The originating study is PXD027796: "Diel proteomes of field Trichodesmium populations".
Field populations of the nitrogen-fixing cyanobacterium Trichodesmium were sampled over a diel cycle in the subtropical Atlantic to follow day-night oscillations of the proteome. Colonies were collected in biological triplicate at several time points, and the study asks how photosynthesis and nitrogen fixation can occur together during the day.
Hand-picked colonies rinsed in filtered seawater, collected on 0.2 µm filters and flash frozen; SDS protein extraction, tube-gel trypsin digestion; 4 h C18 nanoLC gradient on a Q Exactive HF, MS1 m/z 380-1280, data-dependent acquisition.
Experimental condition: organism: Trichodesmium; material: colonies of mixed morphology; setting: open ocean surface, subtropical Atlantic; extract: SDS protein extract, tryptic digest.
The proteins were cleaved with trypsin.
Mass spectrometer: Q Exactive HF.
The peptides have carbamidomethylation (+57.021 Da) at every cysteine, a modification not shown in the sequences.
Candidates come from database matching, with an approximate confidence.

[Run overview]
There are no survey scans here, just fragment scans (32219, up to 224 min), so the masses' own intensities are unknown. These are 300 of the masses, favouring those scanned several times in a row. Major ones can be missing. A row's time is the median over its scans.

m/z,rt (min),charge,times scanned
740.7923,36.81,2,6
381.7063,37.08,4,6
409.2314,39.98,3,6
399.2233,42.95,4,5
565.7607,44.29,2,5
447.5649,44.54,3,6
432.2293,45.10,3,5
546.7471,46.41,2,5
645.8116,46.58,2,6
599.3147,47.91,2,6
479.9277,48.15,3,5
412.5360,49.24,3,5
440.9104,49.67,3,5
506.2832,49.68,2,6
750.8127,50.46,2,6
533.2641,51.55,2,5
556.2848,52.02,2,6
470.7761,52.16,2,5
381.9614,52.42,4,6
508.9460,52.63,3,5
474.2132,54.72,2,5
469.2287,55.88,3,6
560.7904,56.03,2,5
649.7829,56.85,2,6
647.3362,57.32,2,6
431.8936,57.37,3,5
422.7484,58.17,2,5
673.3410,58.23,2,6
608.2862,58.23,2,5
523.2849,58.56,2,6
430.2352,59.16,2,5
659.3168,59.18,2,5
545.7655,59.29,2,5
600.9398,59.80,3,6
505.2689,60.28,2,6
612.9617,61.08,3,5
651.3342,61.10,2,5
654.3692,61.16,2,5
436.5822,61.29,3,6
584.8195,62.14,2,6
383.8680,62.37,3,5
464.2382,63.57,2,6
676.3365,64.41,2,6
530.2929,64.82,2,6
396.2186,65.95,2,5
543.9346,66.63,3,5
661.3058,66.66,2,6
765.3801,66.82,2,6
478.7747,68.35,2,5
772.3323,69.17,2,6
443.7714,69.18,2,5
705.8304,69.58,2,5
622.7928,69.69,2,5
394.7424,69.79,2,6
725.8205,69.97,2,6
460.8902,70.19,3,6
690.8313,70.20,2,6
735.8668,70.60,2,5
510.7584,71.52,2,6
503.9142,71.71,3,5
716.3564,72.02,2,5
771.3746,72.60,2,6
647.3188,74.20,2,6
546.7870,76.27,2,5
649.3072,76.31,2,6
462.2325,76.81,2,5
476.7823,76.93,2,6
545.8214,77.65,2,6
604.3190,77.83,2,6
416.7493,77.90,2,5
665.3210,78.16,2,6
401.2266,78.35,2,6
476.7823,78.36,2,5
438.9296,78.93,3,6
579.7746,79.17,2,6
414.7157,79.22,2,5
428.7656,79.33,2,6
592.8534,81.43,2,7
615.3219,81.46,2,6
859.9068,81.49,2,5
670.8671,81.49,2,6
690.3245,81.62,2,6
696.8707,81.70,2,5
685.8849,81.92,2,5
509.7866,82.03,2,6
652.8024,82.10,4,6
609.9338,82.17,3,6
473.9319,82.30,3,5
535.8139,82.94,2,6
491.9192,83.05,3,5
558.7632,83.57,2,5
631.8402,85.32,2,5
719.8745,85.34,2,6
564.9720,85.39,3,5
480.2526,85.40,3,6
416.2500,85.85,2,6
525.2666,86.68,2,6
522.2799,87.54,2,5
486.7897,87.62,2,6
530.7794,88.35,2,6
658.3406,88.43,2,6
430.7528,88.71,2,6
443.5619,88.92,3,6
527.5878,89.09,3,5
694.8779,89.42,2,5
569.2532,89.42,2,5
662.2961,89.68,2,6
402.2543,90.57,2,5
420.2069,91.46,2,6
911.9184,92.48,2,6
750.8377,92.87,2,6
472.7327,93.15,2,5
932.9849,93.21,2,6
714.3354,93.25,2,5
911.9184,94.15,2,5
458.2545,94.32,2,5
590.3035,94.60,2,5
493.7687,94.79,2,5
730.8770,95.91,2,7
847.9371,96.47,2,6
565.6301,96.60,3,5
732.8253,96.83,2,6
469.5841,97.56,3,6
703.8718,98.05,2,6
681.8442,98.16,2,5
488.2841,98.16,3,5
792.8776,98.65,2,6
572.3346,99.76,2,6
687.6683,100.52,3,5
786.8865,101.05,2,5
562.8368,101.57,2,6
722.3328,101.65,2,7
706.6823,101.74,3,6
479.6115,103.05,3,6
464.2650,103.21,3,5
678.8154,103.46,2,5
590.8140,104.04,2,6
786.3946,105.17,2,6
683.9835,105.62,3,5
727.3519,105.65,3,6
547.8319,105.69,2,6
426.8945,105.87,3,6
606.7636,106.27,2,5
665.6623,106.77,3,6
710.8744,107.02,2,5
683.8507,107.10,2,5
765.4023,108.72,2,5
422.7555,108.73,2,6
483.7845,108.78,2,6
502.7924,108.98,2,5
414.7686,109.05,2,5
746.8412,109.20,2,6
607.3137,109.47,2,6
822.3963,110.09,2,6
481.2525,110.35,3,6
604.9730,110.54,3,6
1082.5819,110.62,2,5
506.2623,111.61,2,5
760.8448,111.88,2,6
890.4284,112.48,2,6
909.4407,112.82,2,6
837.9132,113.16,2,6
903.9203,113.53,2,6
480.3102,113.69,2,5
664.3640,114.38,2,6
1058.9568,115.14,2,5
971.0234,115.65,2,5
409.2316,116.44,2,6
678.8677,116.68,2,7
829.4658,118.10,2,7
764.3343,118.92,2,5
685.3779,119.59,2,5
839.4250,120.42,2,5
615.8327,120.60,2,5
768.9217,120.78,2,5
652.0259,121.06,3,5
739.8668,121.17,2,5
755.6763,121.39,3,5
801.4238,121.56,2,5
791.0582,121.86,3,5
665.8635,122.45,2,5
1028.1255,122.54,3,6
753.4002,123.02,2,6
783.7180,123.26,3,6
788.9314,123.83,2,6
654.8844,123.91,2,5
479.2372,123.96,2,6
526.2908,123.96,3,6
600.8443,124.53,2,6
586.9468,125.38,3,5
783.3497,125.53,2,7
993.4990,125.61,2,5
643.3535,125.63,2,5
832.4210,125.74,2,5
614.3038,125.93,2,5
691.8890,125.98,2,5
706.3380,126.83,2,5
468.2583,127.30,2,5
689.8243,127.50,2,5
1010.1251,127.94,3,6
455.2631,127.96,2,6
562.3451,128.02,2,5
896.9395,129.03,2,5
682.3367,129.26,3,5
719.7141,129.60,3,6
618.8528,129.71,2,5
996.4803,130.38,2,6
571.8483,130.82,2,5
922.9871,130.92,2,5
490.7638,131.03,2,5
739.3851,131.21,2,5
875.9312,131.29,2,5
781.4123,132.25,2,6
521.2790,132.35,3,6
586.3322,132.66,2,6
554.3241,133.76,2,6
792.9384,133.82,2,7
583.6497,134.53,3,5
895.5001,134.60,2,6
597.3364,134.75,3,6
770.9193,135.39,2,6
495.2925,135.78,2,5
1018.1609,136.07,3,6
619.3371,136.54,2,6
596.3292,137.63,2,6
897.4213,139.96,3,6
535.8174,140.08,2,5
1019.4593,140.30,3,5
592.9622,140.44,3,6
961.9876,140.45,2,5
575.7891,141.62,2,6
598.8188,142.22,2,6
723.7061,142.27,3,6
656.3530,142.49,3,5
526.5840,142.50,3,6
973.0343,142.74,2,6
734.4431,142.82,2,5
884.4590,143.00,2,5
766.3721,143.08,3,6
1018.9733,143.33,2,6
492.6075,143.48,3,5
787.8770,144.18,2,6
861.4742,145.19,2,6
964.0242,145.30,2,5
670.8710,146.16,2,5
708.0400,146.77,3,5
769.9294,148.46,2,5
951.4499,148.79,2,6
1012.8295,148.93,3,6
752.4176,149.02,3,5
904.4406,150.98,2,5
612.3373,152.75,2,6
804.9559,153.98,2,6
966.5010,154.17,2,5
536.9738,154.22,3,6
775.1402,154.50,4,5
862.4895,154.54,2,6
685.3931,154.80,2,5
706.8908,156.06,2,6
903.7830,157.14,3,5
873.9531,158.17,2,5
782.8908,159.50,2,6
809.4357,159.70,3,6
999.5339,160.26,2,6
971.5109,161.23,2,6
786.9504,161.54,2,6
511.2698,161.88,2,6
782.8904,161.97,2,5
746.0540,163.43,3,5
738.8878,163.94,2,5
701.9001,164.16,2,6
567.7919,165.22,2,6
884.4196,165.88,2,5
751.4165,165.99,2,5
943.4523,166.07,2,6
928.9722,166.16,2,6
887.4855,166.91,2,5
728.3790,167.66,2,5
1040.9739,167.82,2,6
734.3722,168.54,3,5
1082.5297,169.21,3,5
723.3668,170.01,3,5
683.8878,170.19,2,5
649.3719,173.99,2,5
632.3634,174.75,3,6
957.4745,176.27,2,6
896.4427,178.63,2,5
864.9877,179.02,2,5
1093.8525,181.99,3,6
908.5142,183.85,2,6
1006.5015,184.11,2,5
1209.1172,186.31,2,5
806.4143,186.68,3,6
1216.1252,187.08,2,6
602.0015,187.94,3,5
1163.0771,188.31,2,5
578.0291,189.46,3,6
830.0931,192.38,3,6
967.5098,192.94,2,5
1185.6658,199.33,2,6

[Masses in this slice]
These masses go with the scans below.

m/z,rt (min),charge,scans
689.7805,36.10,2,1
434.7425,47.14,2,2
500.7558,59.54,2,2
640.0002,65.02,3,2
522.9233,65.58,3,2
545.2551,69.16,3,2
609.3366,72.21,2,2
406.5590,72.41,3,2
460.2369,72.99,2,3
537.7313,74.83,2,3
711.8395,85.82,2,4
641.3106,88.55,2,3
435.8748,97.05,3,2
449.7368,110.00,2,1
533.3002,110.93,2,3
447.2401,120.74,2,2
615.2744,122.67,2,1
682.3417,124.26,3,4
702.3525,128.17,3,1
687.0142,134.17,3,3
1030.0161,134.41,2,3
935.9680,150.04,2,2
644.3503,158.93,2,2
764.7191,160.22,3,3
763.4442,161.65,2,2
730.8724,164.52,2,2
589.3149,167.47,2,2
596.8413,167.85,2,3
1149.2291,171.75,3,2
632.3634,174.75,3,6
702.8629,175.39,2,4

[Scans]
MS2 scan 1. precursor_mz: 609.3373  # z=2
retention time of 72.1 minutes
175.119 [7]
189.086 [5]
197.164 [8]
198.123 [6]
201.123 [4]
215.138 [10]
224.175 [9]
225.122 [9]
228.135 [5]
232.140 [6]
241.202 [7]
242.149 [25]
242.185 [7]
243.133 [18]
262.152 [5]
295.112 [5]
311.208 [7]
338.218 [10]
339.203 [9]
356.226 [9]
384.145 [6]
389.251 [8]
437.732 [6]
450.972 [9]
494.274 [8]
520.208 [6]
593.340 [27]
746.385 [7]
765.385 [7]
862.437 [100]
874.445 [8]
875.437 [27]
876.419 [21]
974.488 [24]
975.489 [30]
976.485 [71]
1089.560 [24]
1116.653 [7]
Peak identities:
  175.119 y1
  232.140 y2
  494.274 y4
  593.340 y5
  765.385 y7
  862.437 y8
  976.485 y9
  1089.560 y10
  242.185 b2
  356.226 b3
  224.175 b2-H2O
  338.218 b3-H2O
  339.203 b3-NH3
  228.135 internal LN
Candidate peptides:
- KLNPGDVYVGR - 0.99

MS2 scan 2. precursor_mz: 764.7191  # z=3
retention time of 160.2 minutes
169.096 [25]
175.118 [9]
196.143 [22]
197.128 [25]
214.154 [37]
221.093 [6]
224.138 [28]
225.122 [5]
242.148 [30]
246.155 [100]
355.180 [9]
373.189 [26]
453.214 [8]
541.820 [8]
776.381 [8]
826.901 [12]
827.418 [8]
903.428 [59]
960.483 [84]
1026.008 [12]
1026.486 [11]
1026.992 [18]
Peak identities:
  175.118 y1
  246.155 y2
  776.381 y14++
  826.901 y15++
  960.483 y18++
  1026.008 y19++
  242.148 b2
  373.189 b3
  903.428 y17-NH3++
  224.138 b2-H2O
  225.122 b2-NH3
  355.180 b3-H2O
  453.214 b4-NH3
  214.154 a2
  169.096 internal PA
Candidate peptides:
- QLMPAVTIGNTQIPANPYDAR and a sodium ion in place of a proton (+21.982 Da), position not fixed by the fragments - 0.40

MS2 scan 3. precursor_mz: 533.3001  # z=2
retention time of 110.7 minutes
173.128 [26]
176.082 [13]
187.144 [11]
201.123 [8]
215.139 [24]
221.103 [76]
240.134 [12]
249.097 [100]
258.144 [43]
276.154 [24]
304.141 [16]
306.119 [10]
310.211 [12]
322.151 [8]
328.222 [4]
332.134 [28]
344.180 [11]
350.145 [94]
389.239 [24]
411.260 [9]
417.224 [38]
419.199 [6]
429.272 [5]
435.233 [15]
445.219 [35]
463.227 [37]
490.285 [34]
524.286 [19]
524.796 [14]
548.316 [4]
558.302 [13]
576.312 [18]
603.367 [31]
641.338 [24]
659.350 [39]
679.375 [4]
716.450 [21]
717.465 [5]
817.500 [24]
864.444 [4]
Peak identities:
  276.154 y2
  389.239 y3
  490.285 y4
  603.367 y5
  716.450 y6
  817.500 y7
  249.097 b2
  350.145 b3
  463.227 b4
  576.312 b5
  258.144 y2-H2O
  332.134 b3-H2O
  445.219 b4-H2O
  558.302 b5-H2O
  659.350 b6-H2O
  221.103 a2
  322.151 a3
  435.233 a4
  548.316 a5
  187.144 internal TL-CO
  215.139 internal TL
  310.211 internal TLL-H2O
  328.222 internal TLL
  344.180 internal TLE
  429.272 internal TLLT
Candidate peptides:
- (-17.03)-QHTLLTLEK - 0.99

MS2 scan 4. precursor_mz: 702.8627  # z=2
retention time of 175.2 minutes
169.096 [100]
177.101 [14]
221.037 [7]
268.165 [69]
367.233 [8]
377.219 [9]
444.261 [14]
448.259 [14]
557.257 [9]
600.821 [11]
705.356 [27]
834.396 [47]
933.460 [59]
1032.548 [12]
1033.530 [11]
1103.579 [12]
Peak identities:
  377.219 y3
  448.259 y4
  705.356 y7
  834.396 y8
  933.460 y9
  1032.548 y10
  1103.579 y11
  600.821 y12++
  177.101 a2
  169.096 internal PA
  268.165 internal PAV
  367.233 internal PAVV
Candidate peptides:
- GFPAVVEAADAMVK - 0.99

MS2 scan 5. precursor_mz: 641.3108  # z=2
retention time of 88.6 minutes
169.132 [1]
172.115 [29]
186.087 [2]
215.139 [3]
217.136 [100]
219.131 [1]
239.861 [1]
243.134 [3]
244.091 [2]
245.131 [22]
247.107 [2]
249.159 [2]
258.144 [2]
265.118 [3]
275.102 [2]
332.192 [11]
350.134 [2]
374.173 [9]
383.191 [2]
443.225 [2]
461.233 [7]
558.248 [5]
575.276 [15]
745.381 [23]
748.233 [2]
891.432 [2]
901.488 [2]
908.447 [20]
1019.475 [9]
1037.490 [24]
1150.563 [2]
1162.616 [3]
Peak identities:
  332.192 y3
  461.233 y4
  575.276 y5
  745.381 y7
  908.447 y8
  1037.490 y9
  1150.563 y10
  245.131 b2
  374.173 b3
  258.144 y2-NH3
  443.225 y4-H2O
  558.248 y5-NH3
  1019.475 y9-H2O
  217.136 a2
  186.087 internal GQ
  215.139 internal IE-CO
  243.134 internal IE
  244.091 internal NE
  350.134 internal EYG
Candidate peptides:
- MIEYGLNEGQK - 0.99

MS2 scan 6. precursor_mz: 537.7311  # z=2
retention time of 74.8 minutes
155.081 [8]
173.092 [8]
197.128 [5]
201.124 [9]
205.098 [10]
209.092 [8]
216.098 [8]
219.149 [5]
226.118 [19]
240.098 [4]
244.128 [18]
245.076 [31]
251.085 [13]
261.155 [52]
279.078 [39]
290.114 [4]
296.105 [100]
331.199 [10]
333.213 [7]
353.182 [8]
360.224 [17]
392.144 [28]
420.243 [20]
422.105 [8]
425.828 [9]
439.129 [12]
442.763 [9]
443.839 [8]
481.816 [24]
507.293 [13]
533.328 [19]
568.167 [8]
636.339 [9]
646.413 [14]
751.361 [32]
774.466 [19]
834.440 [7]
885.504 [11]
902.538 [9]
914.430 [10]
Peak identities:
  261.155 y2
  360.224 y3
  507.293 y4
  636.339 y5
  751.361 y6
  914.430 y7
  439.129 b3
  568.167 b4
  244.128 y2-NH3
  296.105 a2
  245.076 internal DE
  392.144 internal DEF
Candidate peptides:
- CYDEFVNK - 0.99

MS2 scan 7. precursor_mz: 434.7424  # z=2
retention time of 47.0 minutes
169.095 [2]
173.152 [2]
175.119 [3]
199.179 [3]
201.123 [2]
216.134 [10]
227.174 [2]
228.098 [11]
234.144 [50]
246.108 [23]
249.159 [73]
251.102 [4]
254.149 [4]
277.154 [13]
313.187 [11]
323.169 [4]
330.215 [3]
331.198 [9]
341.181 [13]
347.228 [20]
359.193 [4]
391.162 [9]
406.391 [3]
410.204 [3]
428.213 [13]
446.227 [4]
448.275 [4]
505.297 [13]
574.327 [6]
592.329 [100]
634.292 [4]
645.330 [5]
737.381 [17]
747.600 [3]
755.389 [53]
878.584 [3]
Peak identities:
  234.144 y2
  347.228 y3
  448.275 y4
  505.297 y5
  592.329 y6
  755.389 y7
  277.154 b2
  216.134 y2-H2O
  737.381 y7-H2O
  249.159 a2
  201.123 internal LS
  228.098 internal SGT-H2O
  246.108 internal SGT
  251.102 internal YS
  359.193 internal SGTL
Candidate peptides:
- IYSGTLSK - 0.99

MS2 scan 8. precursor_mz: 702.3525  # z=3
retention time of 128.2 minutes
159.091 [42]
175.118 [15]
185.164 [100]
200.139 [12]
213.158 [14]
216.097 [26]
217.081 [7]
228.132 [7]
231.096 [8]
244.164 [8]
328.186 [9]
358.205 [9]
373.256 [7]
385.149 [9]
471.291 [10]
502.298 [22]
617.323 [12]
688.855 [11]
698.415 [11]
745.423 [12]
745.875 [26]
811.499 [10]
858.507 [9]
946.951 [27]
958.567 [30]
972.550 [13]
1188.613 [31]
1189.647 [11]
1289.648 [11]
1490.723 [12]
Peak identities:
  175.118 y1
  373.256 y3
  502.298 y4
  617.323 y5
  745.423 y6
  858.507 y7
  972.550 y8
  1188.613 y10
  1289.648 y11
  688.855 y12++
  1490.723 y13
  745.875 y13++
  946.951 y16++
  213.158 b2
  328.186 b3
  185.164 a2
  200.139 internal NL-CO
  217.081 internal DT
  228.132 internal NL
  159.091 immonium W
Candidate peptides:
- VIDTWNSTSENLKN(+0.98)EVVR - 0.99

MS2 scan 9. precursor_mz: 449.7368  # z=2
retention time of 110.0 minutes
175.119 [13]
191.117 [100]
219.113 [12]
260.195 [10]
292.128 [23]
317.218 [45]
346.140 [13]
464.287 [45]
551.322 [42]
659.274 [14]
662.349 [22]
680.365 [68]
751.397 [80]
Peak identities:
  260.195 y2
  317.218 y3
  464.287 y4
  551.322 y5
  680.365 y6
  751.397 y7
  219.113 b2
  662.349 y6-H2O
  191.117 a2
  292.128 internal SFG
Candidate peptides:
- FAESFGLK - 0.99

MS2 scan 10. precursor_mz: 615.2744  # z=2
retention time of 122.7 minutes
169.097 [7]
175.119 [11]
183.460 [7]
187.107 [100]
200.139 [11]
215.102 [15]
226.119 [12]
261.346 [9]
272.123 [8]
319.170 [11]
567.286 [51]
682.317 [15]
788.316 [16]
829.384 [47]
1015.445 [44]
Peak identities:
  175.119 y1
  319.170 y3
  567.286 y5
  682.317 y6
  829.384 y7
  1015.445 y9
  215.102 b2
  272.123 b3
  187.107 a2
Candidate peptides:
- DVGEFDFTSGR - 0.99

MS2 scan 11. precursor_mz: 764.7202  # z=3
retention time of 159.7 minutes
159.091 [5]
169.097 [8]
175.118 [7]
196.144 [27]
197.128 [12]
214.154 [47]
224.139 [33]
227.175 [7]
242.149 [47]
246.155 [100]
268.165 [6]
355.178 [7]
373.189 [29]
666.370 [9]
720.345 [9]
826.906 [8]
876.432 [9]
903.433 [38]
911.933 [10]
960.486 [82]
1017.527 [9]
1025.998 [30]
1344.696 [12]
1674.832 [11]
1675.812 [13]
Peak identities:
  175.118 y1
  246.155 y2
  826.906 y15++
  876.432 y16++
  960.486 y18++
  1025.998 y19++
  242.149 b2
  373.189 b3
  903.433 y17-NH3++
  224.139 b2-H2O
  355.178 b3-H2O
  214.154 a2
  169.097 internal PA
  268.165 internal PAV
Candidate peptides:
- QLMPAVTIGNTQIPANPYDAR with a sodium ion in place of a proton (+21.982 Da); the site is not settled - 0.40

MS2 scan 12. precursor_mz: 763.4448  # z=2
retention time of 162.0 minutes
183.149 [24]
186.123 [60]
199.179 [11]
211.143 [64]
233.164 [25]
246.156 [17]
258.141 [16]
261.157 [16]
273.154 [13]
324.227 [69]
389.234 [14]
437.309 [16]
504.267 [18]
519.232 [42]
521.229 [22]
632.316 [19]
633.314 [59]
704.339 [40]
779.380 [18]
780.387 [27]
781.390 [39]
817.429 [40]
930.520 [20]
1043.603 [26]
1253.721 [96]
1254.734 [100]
Peak identities:
  389.234 y3
  504.267 y4
  633.314 y5
  704.339 y6
  817.429 y7
  930.520 y8
  1043.603 y9
  1253.721 y11
  273.154 b3
  258.141 y2-H2O
  324.227 internal PLL
  437.309 internal PLLI
  1254.734 y11 isotope
Candidate peptides:
- SGKPLLILAEDIEK - 0.99

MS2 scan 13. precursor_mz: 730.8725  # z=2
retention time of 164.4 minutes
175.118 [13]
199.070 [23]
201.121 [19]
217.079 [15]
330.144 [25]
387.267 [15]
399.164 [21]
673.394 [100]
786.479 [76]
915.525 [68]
Peak identities:
  175.118 y1
  387.267 y3
  673.394 y6
  786.479 y7
  915.525 y8
  330.144 b3
  399.164 b4-H2O
  199.070 internal SE-H2O
  201.121 internal IS
  217.079 internal SE
Candidate peptides:
- (-17.03)-QFASEEISAQVLR - 0.99

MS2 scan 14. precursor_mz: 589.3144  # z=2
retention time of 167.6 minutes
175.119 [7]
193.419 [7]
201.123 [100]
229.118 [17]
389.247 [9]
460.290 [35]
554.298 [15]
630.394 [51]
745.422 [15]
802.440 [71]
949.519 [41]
Peak identities:
  175.119 y1
  389.247 y3
  460.290 y4
  630.394 y6
  745.422 y7
  802.440 y8
  949.519 y9
  229.118 b2
  201.123 a2
Candidate peptides:
- DLFGDGLALTR - 0.99

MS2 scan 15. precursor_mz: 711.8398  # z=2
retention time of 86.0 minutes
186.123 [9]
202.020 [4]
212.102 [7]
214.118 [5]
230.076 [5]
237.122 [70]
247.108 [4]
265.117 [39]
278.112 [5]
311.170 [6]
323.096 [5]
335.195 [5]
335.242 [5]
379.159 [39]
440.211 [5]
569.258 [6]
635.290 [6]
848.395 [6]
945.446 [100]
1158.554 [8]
Peak identities:
  635.290 y5
  848.395 y7
  945.446 y8
  1158.554 y10
  265.117 b2
  379.159 b3
  247.108 b2-H2O
  237.122 a2
  186.123 internal NV-CO
  212.102 internal PN
  214.118 internal NV
  278.112 internal YN
  311.170 internal NVP
  440.211 internal PNVE
Candidate peptides:
- TYNVPNVEETEK - 0.90

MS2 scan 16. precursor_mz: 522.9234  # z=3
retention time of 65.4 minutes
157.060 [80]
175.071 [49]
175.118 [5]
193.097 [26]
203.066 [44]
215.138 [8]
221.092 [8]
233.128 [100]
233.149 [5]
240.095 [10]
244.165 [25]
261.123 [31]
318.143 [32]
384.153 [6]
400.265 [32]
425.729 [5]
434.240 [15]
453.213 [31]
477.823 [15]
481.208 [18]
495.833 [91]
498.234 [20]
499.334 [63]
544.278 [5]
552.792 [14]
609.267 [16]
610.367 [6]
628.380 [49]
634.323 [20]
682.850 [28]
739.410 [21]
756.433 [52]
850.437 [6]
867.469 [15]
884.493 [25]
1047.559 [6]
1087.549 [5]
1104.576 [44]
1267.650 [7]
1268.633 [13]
Peak identities:
  244.165 y2
  400.265 y3
  499.334 y4
  628.380 y5
  756.433 y6
  884.493 y7
  1047.559 y8
  1104.576 y9
  552.792 y9++
  1267.650 y10
  634.323 y10++
  682.850 y11++
  203.066 b2
  610.367 y5-H2O
  739.410 y6-NH3
  867.469 y7-NH3
  434.240 y7-NH3++
  1087.549 y9-NH3
  544.278 y9-NH3++
  175.071 a2
  193.097 internal YG-CO
  221.092 internal YG
  233.128 internal PY-CO
  261.123 internal PY
  318.143 internal PYG
  384.153 internal YGY
  481.208 internal PYGY
  609.267 internal PYGYQ
Candidate peptides:
- SDPYGYQQEVRPK - 0.99

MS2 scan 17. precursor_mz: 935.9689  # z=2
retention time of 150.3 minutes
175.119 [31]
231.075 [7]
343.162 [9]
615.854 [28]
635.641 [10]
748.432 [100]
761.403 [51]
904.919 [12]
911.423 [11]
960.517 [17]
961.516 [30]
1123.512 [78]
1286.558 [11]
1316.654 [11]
Peak identities:
  175.119 y1
  748.432 y6
  960.517 y8
  911.423 b7
  1123.512 b9
  1286.558 b10
Candidate peptides:
- FEDLDIRPDYPLLSR with a sodium ion in place of a proton (+21.982 Da) (unlocalised) - 0.40

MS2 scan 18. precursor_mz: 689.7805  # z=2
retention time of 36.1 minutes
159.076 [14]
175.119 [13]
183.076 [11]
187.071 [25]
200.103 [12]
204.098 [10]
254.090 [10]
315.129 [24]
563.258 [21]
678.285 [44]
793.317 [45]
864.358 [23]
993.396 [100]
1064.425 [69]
Peak identities:
  175.119 y1
  563.258 y4
  678.285 y5
  793.317 y6
  864.358 y7
  993.396 y8
  1064.425 y9
  187.071 b2
  315.129 b3
  159.076 a2
  200.103 internal QA
Candidate peptides:
- GEQAEADDEQMR - 0.99

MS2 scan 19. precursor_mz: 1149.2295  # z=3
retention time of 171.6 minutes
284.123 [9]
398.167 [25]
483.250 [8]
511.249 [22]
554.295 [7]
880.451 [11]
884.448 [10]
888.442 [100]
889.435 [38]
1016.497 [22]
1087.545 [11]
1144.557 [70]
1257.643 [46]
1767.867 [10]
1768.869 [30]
Peak identities:
  888.442 y8
  1016.497 y9
  1087.545 y10
  1144.557 y11
  1257.643 y12
  884.448 y17++
  284.123 internal PGE
  398.167 internal PGEN
  511.249 internal PGENI
Candidate peptides:
- FSNWGGQYQQQGIIAPGENILGAQPGTEETVR - 0.60

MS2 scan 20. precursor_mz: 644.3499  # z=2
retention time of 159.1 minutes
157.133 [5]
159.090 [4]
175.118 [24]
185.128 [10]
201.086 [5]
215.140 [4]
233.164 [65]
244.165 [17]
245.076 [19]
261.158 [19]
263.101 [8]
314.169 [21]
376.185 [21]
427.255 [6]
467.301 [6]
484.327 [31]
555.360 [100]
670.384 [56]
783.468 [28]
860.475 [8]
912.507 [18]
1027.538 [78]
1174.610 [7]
Peak identities:
  175.118 y1
  484.327 y4
  555.360 y5
  670.384 y6
  783.468 y7
  912.507 y8
  1027.538 y9
  1174.610 y10
  261.158 b2
  376.185 b3
  467.301 y4-NH3
  233.164 a2
  245.076 internal DE
  263.101 internal FD
Candidate peptides:
- LFDELDAPVLR - 0.99

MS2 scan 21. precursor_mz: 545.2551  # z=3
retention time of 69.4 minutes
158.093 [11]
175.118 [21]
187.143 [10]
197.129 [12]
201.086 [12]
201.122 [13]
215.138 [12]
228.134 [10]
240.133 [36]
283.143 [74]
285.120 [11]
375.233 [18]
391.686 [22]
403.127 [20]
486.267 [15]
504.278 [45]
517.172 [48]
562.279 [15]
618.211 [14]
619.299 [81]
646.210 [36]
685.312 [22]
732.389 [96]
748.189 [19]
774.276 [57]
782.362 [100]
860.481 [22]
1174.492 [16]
Peak identities:
  175.118 y1
  375.233 y3
  504.278 y4
  619.299 y5
  732.389 y6
  860.481 y7
  403.127 b4
  517.172 b5
  646.210 b6
  774.276 b7
  158.093 y1-NH3
  486.267 y4-H2O
  201.122 internal LS
Candidate peptides:
- M(+15.99)ASD(-18.01)NEQKLDELSR - 0.40
- M(+15.99)ASDNE(-18.01)QKLDELSR - 0.25
- M(+15.99)AS(-18.01)DNEQKLDELSR - 0.20

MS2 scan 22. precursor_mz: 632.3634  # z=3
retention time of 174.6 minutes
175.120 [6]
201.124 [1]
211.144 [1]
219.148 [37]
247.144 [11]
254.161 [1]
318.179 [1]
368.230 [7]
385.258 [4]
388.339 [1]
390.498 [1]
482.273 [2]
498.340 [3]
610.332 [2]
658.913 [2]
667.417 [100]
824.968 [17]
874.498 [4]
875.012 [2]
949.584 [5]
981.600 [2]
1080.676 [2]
Peak identities:
  175.120 y1
  385.258 y3
  498.340 y4
  981.600 y8
  1080.676 y9
  667.417 y11++
  824.968 y14++
  874.498 y15++
  247.144 b2
  318.179 b3
  368.230 y3-NH3
  658.913 y11-NH3++
  219.148 a2
  211.144 internal LP
  254.161 internal PR
Candidate peptides:
- FVAEDPRVE(+14.02)QVLLPLR - 0.80

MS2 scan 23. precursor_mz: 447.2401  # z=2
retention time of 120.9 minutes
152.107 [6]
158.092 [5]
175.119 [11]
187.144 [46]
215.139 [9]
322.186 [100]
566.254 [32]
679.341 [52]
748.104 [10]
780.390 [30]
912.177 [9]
Peak identities:
  175.119 y1
  322.186 y2
  566.254 y4
  679.341 y5
  780.390 y6
  215.139 b2
  158.092 y1-NH3
  187.144 a2
Candidate peptides:
- LTIEDFR - 0.99

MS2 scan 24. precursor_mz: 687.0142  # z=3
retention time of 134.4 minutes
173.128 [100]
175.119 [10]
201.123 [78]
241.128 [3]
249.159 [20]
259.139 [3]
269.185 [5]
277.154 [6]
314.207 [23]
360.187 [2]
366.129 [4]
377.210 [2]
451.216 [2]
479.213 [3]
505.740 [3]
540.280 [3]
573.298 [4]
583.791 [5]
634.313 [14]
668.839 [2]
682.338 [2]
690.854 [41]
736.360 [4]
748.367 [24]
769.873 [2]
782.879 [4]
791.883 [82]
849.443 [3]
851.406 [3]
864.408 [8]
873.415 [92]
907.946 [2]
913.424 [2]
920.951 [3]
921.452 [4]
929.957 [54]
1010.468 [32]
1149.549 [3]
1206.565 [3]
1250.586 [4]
Peak identities: no assignments
Candidate peptides: no reliable match

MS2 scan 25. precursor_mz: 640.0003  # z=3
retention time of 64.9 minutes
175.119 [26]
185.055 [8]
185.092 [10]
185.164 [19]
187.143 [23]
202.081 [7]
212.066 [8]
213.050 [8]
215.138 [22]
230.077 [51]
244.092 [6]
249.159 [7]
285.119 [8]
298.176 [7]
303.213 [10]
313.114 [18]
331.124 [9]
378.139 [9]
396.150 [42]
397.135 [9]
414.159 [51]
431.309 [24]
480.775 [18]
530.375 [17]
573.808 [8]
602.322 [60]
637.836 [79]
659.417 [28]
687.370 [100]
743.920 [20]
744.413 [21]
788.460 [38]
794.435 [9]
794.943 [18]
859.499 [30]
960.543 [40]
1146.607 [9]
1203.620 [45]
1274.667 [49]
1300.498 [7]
Peak identities: no assignments
Candidate peptides: unassigned

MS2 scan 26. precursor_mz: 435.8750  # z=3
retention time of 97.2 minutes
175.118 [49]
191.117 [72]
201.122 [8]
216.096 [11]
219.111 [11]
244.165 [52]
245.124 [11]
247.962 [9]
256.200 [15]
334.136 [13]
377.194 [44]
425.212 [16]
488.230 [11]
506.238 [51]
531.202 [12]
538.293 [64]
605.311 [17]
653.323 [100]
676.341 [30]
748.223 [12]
Peak identities:
  175.118 y1
  377.194 y3
  506.238 y4
  605.311 y5
  676.341 y6
  216.096 b2
  531.202 b5
  488.230 y4-H2O
Candidate peptides:
- NTADEVAVEAMR - 0.99
Looks chimeric with: AFDIYSR, 2+, precursor 436.22. Ions: b2 219.111, b3 334.136, y3 425.212, y4 538.293, y5 653.323

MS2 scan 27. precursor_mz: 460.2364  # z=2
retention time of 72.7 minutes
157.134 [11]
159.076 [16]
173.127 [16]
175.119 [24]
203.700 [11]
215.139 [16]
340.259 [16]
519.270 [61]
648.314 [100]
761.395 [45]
Peak identities:
  175.119 y1
  519.270 y4
  648.314 y5
  761.395 y6
  159.076 b2
Candidate peptides:
- SALEMNVR - 0.90
- SALELCAR - 0.10

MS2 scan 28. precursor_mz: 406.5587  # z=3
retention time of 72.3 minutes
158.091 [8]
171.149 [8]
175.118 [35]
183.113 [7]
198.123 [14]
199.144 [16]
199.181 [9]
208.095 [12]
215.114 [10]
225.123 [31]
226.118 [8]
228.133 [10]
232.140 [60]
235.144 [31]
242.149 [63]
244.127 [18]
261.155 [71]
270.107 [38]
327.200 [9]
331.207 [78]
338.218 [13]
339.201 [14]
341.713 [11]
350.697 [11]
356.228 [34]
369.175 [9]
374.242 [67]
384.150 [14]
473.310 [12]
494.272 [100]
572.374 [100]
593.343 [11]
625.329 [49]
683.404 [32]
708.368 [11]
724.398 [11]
Same neutral mass as scan 1, at another charge and at about the same time. Recurring here: scan 1's b3, y1, y2, y4 and y5.
Peak identities:
  175.118 y1
  232.140 y2
  331.207 y3
  494.272 y4
  593.343 y5
  708.368 y6
  356.228 b3
  625.329 b6
  724.398 b7
  158.091 y1-NH3
  215.114 y2-NH3
  338.218 b3-H2O
  339.201 b3-NH3
  228.133 internal LN
  270.107 internal PGD
  369.175 internal PGDV
  384.150 internal NPGD
Candidate peptides:
- KLNPGDVYVGR - 0.99

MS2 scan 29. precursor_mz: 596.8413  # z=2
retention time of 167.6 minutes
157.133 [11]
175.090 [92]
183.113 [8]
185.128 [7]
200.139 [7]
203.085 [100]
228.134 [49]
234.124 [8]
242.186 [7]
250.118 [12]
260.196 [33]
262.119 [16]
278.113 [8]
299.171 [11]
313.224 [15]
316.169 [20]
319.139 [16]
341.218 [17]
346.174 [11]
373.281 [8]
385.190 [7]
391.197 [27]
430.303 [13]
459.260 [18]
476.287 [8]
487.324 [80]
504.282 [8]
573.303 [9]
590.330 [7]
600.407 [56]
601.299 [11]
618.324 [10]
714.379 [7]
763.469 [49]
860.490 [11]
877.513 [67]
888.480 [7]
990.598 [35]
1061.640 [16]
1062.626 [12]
Peak identities:
  260.196 y2
  373.281 y3
  430.303 y4
  487.324 y5
  600.407 y6
  763.469 y7
  877.513 y8
  990.598 y9
  1061.640 y10
  203.085 b2
  316.169 b3
  242.186 y2-H2O
  860.490 y8-NH3
  175.090 a2
  157.133 internal AL-CO
  185.128 internal AL
  200.139 internal LN-CO
  228.134 internal LN
  250.118 internal NY-CO
  278.113 internal NY
  299.171 internal ALN
  341.218 internal IGGI
  391.197 internal LNY
  504.282 internal LNYI
Candidate peptides:
- MALNYIGGILK - 0.99

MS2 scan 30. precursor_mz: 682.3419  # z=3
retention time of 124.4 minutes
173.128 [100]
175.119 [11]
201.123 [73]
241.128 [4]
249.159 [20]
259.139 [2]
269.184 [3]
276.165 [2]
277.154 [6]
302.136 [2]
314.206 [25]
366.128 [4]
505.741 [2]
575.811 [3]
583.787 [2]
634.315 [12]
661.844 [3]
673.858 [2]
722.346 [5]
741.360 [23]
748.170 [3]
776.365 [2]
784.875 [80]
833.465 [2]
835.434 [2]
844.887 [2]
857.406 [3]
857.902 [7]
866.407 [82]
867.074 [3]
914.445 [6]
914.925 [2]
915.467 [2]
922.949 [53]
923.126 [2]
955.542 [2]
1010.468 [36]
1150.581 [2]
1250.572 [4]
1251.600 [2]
Peak identities:
  175.119 y1
  276.165 y2
  741.360 y13++
  784.875 y14++
  866.407 y15++
  922.949 y16++
  201.123 b2
  314.206 b3
  259.139 y2-NH3
  776.365 y14-NH3++
  857.406 y15-H2O++
  173.128 a2
  249.159 internal LY-CO
  277.154 internal LY
  366.128 internal YSD
Candidate peptides:
- SLLYSDITRPGGNMYTTR - 0.90

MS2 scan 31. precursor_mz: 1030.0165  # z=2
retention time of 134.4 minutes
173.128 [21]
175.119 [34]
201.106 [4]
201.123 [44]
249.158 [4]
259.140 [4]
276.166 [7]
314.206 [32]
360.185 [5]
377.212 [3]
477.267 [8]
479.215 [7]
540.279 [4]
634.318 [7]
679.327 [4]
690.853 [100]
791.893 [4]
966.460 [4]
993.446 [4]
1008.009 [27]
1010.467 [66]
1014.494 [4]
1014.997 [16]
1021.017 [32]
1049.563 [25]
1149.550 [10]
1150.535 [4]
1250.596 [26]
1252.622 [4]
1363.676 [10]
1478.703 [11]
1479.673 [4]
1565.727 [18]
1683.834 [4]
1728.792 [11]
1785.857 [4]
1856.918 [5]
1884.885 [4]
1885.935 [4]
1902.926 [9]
Peak identities: no assignments
Candidate peptides: unknown

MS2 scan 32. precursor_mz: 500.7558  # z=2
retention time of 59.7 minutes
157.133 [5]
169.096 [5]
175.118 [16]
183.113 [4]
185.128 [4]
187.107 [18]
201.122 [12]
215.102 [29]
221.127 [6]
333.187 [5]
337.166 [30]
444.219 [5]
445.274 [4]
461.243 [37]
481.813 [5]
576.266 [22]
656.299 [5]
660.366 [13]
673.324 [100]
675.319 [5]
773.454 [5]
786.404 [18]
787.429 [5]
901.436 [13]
Peak identities:
  175.118 y1
  333.187 y3
  461.243 y4
  576.266 y5
  673.324 y6
  337.166 y6++
  786.404 y7
  901.436 y8
  215.102 b2
  444.219 y4-NH3
  656.299 y6-NH3
  187.107 a2
Candidate peptides:
- VDLPDQASR - 0.99

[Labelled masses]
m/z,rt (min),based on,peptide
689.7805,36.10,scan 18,GEQAEADDEQMR
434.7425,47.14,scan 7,IYSGTLSK
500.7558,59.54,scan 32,VDLPDQASR
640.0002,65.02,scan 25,unlabelled
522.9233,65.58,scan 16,SDPYGYQQEVRPK
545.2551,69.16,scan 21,M(+15.99)ASD(-18.01)NEQKLDELSR (site uncertain)
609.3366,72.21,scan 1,KLNPGDVYVGR
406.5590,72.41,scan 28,KLNPGDVYVGR
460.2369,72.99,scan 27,SALEMNVR
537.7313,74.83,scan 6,CYDEFVNK
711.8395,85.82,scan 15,TYNVPNVEETEK
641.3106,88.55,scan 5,MIEYGLNEGQK
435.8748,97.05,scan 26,NTADEVAVEAMR
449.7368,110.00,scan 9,FAESFGLK
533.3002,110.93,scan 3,(-17.03)-QHTLLTLEK
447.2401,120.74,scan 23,LTIEDFR
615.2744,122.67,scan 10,DVGEFDFTSGR
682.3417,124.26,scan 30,SLLYSDITRPGGNMYTTR
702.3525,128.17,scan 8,VIDTWNSTSENLKN(+0.98)EVVR
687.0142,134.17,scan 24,unlabelled
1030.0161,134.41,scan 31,unlabelled
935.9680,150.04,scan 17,"FEDLDIRPDYPLLSR and a sodium ion in place of a proton (+21.982 Da), position not fixed by the fragments (only a guess)"
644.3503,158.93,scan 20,LFDELDAPVLR
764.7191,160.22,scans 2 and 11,"QLMPAVTIGNTQIPANPYDAR plus a sodium ion in place of a proton (+21.982 Da), site not determined (only a guess)"
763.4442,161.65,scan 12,SGKPLLILAEDIEK
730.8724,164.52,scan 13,(-17.03)-QFASEEISAQVLR
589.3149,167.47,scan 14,DLFGDGLALTR
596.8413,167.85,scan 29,MALNYIGGILK
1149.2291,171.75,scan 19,FSNWGGQYQQQGIIAPGENILGAQPGTEETVR (uncertain)
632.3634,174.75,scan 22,FVAEDPRVE(+14.02)QVLLPLR (uncertain)
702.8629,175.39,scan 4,GFPAVVEAADAMVK